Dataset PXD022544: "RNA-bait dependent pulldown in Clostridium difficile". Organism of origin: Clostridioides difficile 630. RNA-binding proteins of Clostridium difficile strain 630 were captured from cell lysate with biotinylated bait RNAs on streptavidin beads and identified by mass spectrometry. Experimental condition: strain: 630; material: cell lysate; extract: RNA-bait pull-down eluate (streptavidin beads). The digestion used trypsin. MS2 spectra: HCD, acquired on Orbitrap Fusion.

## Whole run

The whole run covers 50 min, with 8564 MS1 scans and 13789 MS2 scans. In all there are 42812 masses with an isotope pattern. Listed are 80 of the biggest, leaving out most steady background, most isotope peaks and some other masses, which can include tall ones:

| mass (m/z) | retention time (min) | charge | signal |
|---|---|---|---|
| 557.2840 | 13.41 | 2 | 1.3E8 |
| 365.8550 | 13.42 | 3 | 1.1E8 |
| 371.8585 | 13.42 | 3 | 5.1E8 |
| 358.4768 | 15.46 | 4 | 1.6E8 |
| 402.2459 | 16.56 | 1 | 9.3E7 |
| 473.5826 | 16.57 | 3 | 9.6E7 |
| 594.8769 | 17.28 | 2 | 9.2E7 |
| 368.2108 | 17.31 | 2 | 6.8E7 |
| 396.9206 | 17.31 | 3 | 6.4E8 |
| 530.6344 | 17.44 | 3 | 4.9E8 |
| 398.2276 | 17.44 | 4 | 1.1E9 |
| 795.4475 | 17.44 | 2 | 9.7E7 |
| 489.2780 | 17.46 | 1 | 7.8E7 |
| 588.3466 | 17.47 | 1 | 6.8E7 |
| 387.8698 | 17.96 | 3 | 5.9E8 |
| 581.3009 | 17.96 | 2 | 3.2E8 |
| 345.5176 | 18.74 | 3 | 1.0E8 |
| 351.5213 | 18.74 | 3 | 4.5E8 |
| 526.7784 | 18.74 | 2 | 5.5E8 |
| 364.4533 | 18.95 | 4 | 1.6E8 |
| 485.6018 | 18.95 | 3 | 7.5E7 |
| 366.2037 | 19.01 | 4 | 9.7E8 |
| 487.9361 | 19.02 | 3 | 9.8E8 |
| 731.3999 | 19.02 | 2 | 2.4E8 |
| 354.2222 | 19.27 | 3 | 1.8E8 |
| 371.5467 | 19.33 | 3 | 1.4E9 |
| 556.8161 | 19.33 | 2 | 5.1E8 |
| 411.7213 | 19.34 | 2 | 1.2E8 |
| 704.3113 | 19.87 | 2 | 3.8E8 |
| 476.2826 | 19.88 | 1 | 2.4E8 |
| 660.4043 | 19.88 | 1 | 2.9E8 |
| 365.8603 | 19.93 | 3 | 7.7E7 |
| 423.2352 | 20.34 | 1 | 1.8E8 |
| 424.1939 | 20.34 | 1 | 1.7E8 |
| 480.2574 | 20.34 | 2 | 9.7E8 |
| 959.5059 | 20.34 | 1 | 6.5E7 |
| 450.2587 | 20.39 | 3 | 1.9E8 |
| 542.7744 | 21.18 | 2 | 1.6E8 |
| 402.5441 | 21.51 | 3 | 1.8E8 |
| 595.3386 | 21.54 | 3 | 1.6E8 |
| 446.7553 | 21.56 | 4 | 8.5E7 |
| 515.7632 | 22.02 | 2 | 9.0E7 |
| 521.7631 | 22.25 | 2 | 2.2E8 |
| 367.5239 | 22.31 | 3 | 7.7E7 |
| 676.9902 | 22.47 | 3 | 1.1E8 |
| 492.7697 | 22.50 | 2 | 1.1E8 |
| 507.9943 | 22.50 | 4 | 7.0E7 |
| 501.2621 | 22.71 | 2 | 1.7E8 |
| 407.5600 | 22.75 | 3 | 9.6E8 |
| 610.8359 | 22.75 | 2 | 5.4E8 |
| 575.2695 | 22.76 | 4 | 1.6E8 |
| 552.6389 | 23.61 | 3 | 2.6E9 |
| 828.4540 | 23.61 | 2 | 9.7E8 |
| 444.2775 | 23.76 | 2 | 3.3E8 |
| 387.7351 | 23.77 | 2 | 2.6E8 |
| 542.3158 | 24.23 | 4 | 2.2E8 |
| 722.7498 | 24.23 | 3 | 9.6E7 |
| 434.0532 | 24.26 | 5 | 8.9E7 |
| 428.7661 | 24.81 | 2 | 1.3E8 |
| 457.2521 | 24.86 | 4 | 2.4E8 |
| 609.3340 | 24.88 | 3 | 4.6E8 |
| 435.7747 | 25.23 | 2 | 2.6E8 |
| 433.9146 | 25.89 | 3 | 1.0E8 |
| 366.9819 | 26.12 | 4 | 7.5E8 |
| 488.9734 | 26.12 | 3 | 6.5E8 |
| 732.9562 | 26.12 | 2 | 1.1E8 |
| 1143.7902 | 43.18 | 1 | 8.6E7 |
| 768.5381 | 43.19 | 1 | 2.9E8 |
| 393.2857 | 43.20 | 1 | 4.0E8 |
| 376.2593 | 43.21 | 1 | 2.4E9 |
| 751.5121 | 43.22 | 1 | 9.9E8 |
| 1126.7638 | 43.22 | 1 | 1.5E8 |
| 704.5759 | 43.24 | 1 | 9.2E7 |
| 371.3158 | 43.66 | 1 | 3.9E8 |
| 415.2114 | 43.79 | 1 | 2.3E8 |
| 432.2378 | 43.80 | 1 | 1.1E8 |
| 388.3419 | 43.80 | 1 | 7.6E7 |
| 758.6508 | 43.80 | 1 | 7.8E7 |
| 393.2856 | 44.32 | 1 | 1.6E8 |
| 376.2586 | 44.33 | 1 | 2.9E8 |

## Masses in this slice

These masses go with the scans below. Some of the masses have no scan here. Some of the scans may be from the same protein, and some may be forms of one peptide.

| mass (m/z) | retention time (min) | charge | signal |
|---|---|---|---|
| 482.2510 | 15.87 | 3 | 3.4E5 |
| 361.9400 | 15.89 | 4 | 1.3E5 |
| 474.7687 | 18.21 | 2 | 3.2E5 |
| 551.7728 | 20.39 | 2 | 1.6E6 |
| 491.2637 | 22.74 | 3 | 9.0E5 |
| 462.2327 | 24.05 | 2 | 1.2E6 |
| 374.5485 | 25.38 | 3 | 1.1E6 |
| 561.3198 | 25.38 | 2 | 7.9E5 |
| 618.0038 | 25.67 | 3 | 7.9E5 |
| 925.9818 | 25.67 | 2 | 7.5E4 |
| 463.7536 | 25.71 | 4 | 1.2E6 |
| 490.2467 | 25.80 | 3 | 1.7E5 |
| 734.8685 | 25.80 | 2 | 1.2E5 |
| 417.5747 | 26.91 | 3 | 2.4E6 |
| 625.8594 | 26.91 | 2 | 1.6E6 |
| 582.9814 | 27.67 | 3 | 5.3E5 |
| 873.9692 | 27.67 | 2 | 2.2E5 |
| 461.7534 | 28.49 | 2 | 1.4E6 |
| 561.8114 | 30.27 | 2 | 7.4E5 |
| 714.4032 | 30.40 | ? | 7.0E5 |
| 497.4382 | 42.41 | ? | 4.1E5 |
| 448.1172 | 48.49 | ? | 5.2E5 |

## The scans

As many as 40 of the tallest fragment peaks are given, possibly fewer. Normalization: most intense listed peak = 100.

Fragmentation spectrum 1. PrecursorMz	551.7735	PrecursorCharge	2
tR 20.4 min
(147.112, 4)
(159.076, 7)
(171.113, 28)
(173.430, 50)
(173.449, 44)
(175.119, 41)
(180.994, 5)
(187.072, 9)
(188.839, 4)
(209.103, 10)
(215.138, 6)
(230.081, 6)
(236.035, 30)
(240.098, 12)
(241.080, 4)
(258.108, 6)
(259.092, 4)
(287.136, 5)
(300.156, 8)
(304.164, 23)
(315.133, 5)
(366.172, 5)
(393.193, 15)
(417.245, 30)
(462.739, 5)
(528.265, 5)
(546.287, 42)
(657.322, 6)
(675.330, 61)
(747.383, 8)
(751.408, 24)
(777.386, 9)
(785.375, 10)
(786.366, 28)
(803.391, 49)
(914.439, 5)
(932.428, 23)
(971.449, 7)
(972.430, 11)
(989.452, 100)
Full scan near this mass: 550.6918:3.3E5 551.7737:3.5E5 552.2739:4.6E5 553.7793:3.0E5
Peak annotations: y1+ 175.119 | y2+ 304.164 | y3+ 417.245 | y4+ 546.287 | y5+ 675.330 | y6+ 803.391 | y7+ 932.428 | y8+ 989.452 | b2+ 171.113 | b3+ 300.156 | y2-NH3+ 287.136 | y5-H2O+ 657.322 | y6-H2O+ 785.375 | y6-NH3+ 786.366 | y6-H2O++ 393.193 | y8-H2O+ 971.449 | y8-NH3+ 972.430 | internal-GE-CO 159.076 | internal-GE 187.072 | internal-EQ-H2O 240.098 | internal-EE-H2O 241.080 | internal-EQ 258.108 | internal-EE 259.092
First choice: LGEQEEIER 99%

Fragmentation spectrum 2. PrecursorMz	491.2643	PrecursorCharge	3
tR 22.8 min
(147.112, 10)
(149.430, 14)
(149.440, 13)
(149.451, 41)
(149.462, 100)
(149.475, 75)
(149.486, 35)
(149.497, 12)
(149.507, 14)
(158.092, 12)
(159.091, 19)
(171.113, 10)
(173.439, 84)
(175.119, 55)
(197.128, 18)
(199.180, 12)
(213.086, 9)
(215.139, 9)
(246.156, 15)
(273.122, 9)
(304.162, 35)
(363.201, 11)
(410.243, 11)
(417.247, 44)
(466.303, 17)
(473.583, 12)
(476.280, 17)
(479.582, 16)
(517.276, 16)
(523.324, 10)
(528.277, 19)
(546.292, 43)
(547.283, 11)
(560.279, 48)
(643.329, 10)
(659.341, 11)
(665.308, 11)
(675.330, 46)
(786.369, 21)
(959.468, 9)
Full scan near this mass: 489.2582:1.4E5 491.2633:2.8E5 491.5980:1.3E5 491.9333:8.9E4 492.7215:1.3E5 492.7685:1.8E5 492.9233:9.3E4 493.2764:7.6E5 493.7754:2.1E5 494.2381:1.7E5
Against scan 1, this peptide measures about 369.24 Da heavier. Shared peaks include that scan's y1+, y2+, y3+, y4+ and y5+.
Peak annotations: y1+ 175.119 | y2+ 304.162 | y3+ 417.247 | y4+ 546.292 | y5+ 675.330 | b9++ 528.277 | y1-NH3+ 158.092 | y6-NH3+ 786.369 | b4-NH3+ 466.303 | b5-NH3+ 523.324
First choice: QLKLGEQEEIER 90%

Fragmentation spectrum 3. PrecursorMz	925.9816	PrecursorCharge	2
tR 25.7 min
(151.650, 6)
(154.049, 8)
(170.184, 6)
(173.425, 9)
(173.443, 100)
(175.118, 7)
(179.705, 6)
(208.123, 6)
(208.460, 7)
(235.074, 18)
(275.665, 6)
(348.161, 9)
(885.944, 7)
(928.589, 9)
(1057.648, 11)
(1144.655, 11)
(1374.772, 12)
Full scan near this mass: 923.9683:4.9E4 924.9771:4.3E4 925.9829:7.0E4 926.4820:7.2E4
Peak annotations: y1+ 175.118 | y8+ 928.589 | y9+ 1057.648 | y10+ 1144.655 | y12+ 1374.772 | b2+ 235.074 | b3+ 348.161
First choice: SM(+15.99)LEETSEAQSIIIKR 90%

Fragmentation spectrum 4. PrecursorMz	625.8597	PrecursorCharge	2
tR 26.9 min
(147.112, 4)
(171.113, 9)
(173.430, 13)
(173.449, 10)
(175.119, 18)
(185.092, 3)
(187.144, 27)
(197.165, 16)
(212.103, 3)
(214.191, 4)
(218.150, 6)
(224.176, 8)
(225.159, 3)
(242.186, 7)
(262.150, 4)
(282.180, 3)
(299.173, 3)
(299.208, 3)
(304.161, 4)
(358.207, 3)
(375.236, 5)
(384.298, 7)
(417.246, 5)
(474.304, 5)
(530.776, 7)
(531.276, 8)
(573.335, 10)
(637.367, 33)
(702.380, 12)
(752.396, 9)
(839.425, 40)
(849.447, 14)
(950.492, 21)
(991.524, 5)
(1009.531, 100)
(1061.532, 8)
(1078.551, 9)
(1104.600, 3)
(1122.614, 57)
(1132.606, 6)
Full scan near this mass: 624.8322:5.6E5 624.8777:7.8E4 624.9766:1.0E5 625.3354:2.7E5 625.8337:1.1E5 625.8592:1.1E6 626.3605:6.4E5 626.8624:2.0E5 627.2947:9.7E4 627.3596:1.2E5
Peak annotations: y1+ 175.119 | y2+ 262.150 | y3+ 375.236 | y4+ 474.304 | y5+ 637.367 | y6+ 752.396 | y7+ 839.425 | y9+ 1009.531 | y10+ 1122.614 | b2+ 242.186 | b3+ 299.208 | y3-NH3+ 358.207 | y9-H2O+ 991.524 | y10-H2O+ 1104.600 | b2-H2O+ 224.176 | b2-NH3+ 225.159 | b3-NH3+ 282.180 | a2+ 214.191 | internal-LG 171.113
First choice: KLGLSDYVISR 99%

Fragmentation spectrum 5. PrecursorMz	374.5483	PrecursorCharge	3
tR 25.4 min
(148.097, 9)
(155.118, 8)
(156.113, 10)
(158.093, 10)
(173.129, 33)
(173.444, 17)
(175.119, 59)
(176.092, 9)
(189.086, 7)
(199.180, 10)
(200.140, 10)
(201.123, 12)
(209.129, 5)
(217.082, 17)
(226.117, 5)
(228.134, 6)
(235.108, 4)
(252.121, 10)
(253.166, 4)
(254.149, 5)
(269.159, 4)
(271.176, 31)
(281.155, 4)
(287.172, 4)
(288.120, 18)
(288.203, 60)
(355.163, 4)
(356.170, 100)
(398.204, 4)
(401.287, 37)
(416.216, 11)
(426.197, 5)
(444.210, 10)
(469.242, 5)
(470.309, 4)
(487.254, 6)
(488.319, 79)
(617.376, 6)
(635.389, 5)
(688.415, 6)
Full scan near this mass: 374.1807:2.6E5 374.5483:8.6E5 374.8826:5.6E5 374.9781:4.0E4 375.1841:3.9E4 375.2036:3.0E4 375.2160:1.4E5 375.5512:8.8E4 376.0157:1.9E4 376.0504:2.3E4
Peak annotations: y1+ 175.119 | y2+ 288.203 | y3+ 401.287 | y4+ 488.319 | y5+ 635.389 | b2+ 200.140 | b3+ 287.172 | b4+ 416.216 | b5+ 487.254 | y1-NH3+ 158.093 | y2-NH3+ 271.176 | y4-H2O+ 470.309 | y5-H2O+ 617.376 | y6-H2O+ 688.415 | b3-H2O+ 269.159 | b4-H2O+ 398.204 | b5-H2O+ 469.242 | internal-SI-CO 173.129 | internal-SE-CO 189.086 | internal-SI 201.123 | internal-SE 217.082 | internal-FS 235.108 | internal-SEA 288.120
First choice: AKSEAFSIIR 99%

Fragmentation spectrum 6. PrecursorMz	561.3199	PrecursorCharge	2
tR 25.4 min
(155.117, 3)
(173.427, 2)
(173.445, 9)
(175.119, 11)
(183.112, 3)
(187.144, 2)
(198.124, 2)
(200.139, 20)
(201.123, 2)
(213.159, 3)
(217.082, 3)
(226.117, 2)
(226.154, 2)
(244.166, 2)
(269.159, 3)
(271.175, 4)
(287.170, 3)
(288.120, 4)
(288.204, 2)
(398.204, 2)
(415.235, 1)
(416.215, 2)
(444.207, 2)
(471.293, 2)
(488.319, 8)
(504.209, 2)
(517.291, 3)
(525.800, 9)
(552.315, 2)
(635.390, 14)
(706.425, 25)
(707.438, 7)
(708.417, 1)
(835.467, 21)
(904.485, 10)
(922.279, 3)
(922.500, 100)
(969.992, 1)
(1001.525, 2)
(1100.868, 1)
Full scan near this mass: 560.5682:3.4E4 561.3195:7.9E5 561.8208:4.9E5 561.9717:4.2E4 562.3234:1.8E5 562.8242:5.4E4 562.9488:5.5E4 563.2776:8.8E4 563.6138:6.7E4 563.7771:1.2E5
Same neutral mass as scan 5, in a different charge state and at about the same time. The peaks in common include scan 5's b2+, b3+, b4+, y1+, y2+, y4+ and y5+.
Peak annotations: y1+ 175.119 | y2+ 288.204 | y4+ 488.319 | y5+ 635.390 | y6+ 706.425 | y7+ 835.467 | y8+ 922.500 | y9++ 525.800 | b2+ 200.139 | b3+ 287.170 | b4+ 416.215 | y2-NH3+ 271.175 | y4-NH3+ 471.293 | y8-H2O+ 904.485 | y9-NH3++ 517.291 | b2-NH3+ 183.112 | b3-H2O+ 269.159 | b4-H2O+ 398.204 | parent-H2O++ 552.315 | internal-SI 201.123 | internal-SE 217.082 | internal-SEA 288.120
First choice: AKSEAFSIIR 99%

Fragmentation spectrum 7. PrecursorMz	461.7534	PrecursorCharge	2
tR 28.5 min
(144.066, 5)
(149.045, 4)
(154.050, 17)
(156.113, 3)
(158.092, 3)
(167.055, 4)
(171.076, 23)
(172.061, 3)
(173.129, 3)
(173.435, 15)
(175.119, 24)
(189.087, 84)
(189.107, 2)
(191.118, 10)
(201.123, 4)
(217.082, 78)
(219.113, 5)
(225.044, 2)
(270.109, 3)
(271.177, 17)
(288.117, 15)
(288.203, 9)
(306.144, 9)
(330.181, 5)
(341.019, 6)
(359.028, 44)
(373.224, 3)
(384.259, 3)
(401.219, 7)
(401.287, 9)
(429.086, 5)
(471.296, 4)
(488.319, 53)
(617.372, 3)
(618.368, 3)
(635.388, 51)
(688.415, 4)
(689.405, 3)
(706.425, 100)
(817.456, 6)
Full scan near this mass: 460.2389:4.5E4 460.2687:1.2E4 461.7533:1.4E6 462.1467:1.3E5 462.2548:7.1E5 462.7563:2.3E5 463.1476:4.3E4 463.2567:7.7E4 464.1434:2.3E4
Against scan 5, this peptide measures about 199.13 Da lighter. Recurring here: scan 5's y1+, y2+, y3+, y4+ and y5+. Moved by the same mass: that scan's b4+ to 217.082 (b2+ here), b5+ to 288.117 (b3+ here).
Peak annotations: y1+ 175.119 | y2+ 288.203 | y3+ 401.287 | y4+ 488.319 | y5+ 635.388 | y6+ 706.425 | b2+ 217.082 | b3+ 288.117 | y1-NH3+ 158.092 | y2-NH3+ 271.177 | y3-NH3+ 384.259 | y4-NH3+ 471.296 | y5-H2O+ 617.372 | y6-H2O+ 688.415 | y7-H2O+ 817.456 | b3-H2O+ 270.109 | a2+ 189.087 | internal-SI-CO 173.129 | internal-AF-CO 191.118 | internal-SI 201.123 | internal-AF 219.113 | internal-AFS 306.144
First choice: SEAFSIIR 99%

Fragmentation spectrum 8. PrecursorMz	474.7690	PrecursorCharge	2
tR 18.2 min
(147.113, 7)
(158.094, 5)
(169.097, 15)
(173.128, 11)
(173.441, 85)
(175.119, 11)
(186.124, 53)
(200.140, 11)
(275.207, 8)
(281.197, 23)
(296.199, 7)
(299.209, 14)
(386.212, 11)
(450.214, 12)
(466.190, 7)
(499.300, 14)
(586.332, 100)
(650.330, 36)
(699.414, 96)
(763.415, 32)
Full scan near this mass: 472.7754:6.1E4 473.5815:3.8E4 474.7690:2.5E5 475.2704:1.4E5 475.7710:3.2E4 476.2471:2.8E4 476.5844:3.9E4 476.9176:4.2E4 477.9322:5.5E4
Peak annotations: y1+ 175.119 | y3+ 450.214 | y5+ 650.330 | y6+ 763.415 | b2+ 186.124 | b3+ 299.209 | y1-NH3+ 158.094 | y4-CH4SO+ 499.300 | y5-CH4SO+ 586.332 | y6-CH4SO+ 699.414 | b2-NH3+ 169.097 | b3-H2O+ 281.197
First choice: GKLSIQM(+15.99)R 99%

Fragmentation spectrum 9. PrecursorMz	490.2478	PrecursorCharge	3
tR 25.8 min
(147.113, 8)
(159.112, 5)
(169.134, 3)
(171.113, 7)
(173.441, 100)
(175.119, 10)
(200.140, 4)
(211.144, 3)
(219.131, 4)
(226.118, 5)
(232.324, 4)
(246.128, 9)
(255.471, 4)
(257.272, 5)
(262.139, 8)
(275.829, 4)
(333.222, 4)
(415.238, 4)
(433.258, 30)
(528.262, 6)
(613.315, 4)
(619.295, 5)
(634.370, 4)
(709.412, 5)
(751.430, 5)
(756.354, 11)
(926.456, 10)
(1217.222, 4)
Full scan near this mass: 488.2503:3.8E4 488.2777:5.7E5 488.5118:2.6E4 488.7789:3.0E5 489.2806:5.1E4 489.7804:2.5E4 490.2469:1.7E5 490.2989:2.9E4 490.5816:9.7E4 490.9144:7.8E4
Peak annotations: y1+ 147.113 | y2+ 262.139 | y5+ 619.295 | y6+ 756.354 | y8+ 926.456 | y9++ 528.262 | y11++ 613.315 | b3-H2O+ 226.118
First choice: GSVGLEGIHDIEDK 99%

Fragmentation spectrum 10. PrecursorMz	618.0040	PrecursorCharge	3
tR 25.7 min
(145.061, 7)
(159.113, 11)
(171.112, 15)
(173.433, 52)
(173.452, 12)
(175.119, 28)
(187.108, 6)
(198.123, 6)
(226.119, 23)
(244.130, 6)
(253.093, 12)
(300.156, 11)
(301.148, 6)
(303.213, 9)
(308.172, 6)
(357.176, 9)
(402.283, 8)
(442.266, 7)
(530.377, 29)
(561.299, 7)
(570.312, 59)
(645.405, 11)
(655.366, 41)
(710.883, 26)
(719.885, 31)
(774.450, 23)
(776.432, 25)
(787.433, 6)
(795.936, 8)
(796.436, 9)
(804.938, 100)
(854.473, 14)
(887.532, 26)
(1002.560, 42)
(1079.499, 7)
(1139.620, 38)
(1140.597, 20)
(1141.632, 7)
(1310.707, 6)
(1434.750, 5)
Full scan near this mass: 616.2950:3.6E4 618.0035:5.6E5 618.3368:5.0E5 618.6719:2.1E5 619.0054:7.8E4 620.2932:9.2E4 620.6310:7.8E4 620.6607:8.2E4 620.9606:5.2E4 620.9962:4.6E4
Compared with scan 9, this peptide measures about 383.27 Da heavier. Moved by the same mass, divided by the ion's charge: scan 9's y1+ to 530.377 (y4+ here), y2+ to 645.405 (y5+ here), y5+ to 1002.560 (y8+ here), y6+ to 1139.620 (y9+ here), y9++ to 719.885 (y12++ here).
Peak annotations: y1+ 175.119 | y2+ 303.213 | y3+ 402.283 | y4+ 530.377 | y5+ 645.405 | y6+ 774.450 | y7+ 887.532 | y8+ 1002.560 | y9+ 1139.620 | y9++ 570.312 | y11++ 655.366 | y12++ 719.885 | y13++ 776.432 | y14++ 804.938 | y15++ 854.473 | b2+ 145.061 | b3+ 244.130 | b4+ 301.148 | y12-H2O++ 710.883 | y14-H2O++ 795.936 | b3-H2O+ 226.119 | internal-SV-CO 159.113 | internal-GL 171.112 | internal-SV 187.108 | internal-HD 253.093 | internal-GLE 300.156 | internal-GIH 308.172 | internal-GLEG 357.176 | y14-H2O++ iso1 796.436
First choice: GSVGLEGIHDIEDKVKR 99%

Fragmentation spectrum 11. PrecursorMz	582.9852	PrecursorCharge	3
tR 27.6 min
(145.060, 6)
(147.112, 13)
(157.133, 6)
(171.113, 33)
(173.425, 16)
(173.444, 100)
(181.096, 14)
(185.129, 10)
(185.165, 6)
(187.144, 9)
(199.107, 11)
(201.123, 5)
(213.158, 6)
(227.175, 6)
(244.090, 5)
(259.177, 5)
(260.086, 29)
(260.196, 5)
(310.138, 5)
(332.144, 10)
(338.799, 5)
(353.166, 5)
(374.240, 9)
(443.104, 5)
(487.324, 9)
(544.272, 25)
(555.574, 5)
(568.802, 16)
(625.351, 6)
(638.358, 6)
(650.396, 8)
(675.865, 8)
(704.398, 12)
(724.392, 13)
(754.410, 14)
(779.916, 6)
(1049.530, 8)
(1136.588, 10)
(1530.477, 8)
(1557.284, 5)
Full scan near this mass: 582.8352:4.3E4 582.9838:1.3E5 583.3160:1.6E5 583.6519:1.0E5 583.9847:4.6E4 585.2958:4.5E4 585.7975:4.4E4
Peak annotations: y1+ 147.112 | y2+ 260.196 | y3+ 374.240 | y4+ 487.324 | y5+ 650.396 | y9+ 1136.588 | y9++ 568.802 | y10++ 625.351 | y11++ 675.865 | y12++ 724.392 | b2+ 171.113 | y13-H2O++ 779.916
First choice: GIEPTLNEDKYLNIK 90%

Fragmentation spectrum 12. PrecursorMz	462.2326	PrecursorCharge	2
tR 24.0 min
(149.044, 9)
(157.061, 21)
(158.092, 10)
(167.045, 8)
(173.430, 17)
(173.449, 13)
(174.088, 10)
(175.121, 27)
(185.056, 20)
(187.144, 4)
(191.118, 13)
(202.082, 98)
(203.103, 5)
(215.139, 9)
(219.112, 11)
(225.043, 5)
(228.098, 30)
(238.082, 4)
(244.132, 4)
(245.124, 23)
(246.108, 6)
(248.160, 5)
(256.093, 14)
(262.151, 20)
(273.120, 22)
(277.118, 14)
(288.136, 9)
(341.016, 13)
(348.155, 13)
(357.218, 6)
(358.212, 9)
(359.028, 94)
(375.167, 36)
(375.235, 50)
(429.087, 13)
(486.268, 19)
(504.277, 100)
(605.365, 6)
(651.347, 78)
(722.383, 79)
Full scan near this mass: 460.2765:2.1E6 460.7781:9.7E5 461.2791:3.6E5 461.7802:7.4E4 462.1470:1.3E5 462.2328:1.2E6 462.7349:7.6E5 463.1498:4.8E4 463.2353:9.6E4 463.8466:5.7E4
Peak annotations: y1+ 175.121 | y2+ 262.151 | y3+ 375.235 | y4+ 504.277 | y5+ 651.347 | y6+ 722.383 | b2+ 202.082 | b3+ 273.120 | y1-NH3+ 158.092 | y3-NH3+ 358.212 | y4-H2O+ 486.268 | y4-NH3++ 244.132 | b2-NH3+ 185.056 | b3-NH3+ 256.093 | a2+ 174.088 | a3+ 245.124 | internal-AF-CO 191.118 | internal-AF 219.112 | internal-FE 277.118 | internal-AFE 348.155
First choice: SNAFEISR 99%

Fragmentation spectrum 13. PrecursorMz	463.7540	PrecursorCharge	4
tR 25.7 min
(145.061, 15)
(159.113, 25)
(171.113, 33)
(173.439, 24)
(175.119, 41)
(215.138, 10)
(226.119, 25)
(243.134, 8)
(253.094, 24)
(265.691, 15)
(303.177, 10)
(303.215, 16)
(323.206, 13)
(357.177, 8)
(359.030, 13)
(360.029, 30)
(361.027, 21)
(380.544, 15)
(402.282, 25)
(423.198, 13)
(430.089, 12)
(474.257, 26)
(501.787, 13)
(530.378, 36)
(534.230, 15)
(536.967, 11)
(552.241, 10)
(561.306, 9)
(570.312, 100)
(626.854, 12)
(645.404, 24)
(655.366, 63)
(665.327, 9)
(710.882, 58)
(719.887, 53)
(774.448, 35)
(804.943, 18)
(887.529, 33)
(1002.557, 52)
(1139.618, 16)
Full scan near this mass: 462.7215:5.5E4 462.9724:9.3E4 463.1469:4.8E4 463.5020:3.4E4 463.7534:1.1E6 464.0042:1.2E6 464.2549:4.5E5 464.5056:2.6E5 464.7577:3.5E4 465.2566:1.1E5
Same neutral mass as scan 10, at another charge and at about the same time. Shared peaks include that scan's y6+, y7+, y8+, y9+, y9++, y11++, y12++ and y14++.
Peak annotations: y1+ 175.119 | y2+ 303.215 | y3+ 402.282 | y4+ 530.378 | y4++ 265.691 | y5+ 645.404 | y5++ 323.206 | y6+ 774.448 | y7+ 887.529 | y8+ 1002.557 | y8++ 501.787 | y9+ 1139.618 | y9++ 570.312 | y9+++ 380.544 | y10++ 626.854 | y11++ 655.366 | y12++ 719.887 | y14++ 804.943 | y14+++ 536.967 | b2+ 145.061 | y9-H2O++ 561.306 | y12-H2O++ 710.882 | b3-H2O+ 226.119 | internal-GL 171.113 | internal-LE-CO 215.138 | internal-LE 243.134 | internal-HD 253.094 | internal-GLEG 357.177 | internal-GIHD 423.198
First choice: GSVGLEGIHDIEDKVKR 99%

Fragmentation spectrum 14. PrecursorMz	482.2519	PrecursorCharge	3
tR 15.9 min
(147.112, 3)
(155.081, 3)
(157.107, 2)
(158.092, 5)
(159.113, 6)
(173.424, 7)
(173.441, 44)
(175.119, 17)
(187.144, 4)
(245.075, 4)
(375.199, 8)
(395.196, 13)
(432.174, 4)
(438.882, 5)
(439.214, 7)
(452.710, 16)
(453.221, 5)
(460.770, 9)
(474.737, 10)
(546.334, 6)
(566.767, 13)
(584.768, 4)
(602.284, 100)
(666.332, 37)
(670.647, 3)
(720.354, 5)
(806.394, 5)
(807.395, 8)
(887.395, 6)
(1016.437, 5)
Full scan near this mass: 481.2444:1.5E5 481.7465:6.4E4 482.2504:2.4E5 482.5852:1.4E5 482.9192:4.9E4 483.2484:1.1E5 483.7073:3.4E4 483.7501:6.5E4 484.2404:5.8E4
Peak annotations: y1+ 175.119 | y3+ 375.199 | y6++ 395.196 | y7++ 452.710 | y9++ 566.767 | y10++ 602.284 | y11++ 666.332 | y1-H2O+ 157.107 | y1-NH3+ 158.092 | y8-NH3+ 1016.437 | internal-ED 245.075
First choice: IKAVEDREEAER 99%

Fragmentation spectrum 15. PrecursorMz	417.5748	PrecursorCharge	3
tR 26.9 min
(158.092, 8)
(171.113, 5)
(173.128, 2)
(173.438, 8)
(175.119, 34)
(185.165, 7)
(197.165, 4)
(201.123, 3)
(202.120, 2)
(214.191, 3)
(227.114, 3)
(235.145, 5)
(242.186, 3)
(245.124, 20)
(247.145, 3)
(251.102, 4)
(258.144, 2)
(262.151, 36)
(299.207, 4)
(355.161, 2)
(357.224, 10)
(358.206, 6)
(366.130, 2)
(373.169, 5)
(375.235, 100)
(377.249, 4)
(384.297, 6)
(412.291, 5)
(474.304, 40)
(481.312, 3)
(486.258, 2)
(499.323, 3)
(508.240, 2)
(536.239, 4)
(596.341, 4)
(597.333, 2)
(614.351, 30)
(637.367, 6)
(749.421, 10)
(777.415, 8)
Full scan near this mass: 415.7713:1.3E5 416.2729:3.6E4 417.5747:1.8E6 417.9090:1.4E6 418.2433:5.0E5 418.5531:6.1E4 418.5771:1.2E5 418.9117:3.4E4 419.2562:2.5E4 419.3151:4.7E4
Same neutral mass as scan 4, at another charge and at about the same time. The peaks in common include that scan's b2+, b3+, y1+, y2+, y3+, y4+ and y5+.
Peak annotations: y1+ 175.119 | y2+ 262.151 | y3+ 375.235 | y4+ 474.304 | y5+ 637.367 | b2+ 242.186 | b3+ 299.207 | b4+ 412.291 | b5+ 499.323 | b6+ 614.351 | b7+ 777.415 | y1-NH3+ 158.092 | y2-NH3+ 245.124 | y3-H2O+ 357.224 | y3-NH3+ 358.206 | b5-H2O+ 481.312 | b6-H2O+ 596.341 | a2+ 214.191 | a4+ 384.297 | a7+ 749.421 | internal-LG 171.113 | internal-LS-CO 173.128 | internal-LS 201.123 | internal-GLS 258.144 | internal-SDY 366.130 | internal-GLSD 373.169
First choice: KLGLSDYVISR 99%

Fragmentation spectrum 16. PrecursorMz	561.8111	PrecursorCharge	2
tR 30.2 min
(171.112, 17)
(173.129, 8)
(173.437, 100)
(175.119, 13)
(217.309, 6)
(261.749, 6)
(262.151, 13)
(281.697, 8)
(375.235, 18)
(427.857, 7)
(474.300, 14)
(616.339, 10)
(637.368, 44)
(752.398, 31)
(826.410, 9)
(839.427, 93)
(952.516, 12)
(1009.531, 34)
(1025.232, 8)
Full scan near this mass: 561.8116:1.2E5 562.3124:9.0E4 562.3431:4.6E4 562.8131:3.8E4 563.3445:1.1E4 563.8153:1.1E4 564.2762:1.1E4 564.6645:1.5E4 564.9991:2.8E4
Against scan 15, the neutral mass is about 128.09 Da lighter. The peaks in common include that scan's y1+, y2+, y3+, y4+ and y5+. Moved by the same mass: scan 15's b3+ to 171.112 (b2+ here).
Peak annotations: y1+ 175.119 | y2+ 262.151 | y3+ 375.235 | y4+ 474.300 | y5+ 637.368 | y6+ 752.398 | y7+ 839.427 | y8+ 952.516 | y9+ 1009.531 | b2+ 171.112
First choice: LGLSDYVISR 99%

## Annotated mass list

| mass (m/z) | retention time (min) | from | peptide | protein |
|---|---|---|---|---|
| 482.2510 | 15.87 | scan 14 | IKAVEDREEAER | mutS2 |
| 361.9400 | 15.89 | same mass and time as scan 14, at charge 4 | IKAVEDREEAER | mutS2 |
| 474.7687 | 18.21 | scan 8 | GKLSIQM(+15.99)R | mutS2 |
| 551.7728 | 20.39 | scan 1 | LGEQEEIER | mutS2 |
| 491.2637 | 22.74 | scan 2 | QLKLGEQEEIER | mutS2 |
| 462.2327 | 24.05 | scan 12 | SNAFEISR | mutS2 |
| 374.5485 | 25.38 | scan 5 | AKSEAFSIIR | mutS2 |
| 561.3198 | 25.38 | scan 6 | AKSEAFSIIR | mutS2 |
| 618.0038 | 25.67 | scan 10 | GSVGLEGIHDIEDKVKR | mutS2 |
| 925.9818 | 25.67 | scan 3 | SM(+15.99)LEETSEAQSIIIKR | mutS2 |
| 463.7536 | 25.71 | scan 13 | GSVGLEGIHDIEDKVKR | mutS2 |
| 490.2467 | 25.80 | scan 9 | GSVGLEGIHDIEDK | mutS2 |
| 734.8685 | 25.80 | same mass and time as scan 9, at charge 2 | GSVGLEGIHDIEDK | mutS2 |
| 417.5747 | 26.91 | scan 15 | KLGLSDYVISR | mutS2 |
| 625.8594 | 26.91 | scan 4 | KLGLSDYVISR | mutS2 |
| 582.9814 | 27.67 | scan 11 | GIEPTLNEDKYLNIK | mutS2 |
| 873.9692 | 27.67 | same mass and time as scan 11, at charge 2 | GIEPTLNEDKYLNIK | mutS2 |
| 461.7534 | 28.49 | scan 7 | SEAFSIIR | mutS2 |
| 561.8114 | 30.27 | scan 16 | LGLSDYVISR | mutS2 |
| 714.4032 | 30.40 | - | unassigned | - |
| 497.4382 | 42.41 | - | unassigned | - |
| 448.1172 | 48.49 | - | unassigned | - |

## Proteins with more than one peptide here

- Scans 1, 2, 3, 4, 5, 6, 7, 8, 9, 10, 11, 12, 13, 14, 15 and 16: 13 peptides of Endonuclease MutS2 (mutS2, Q189Q3). These scans cover residues 45-77, 239-250, 283-305, 489-507, 531-542 and 572-581 of its 792 residues.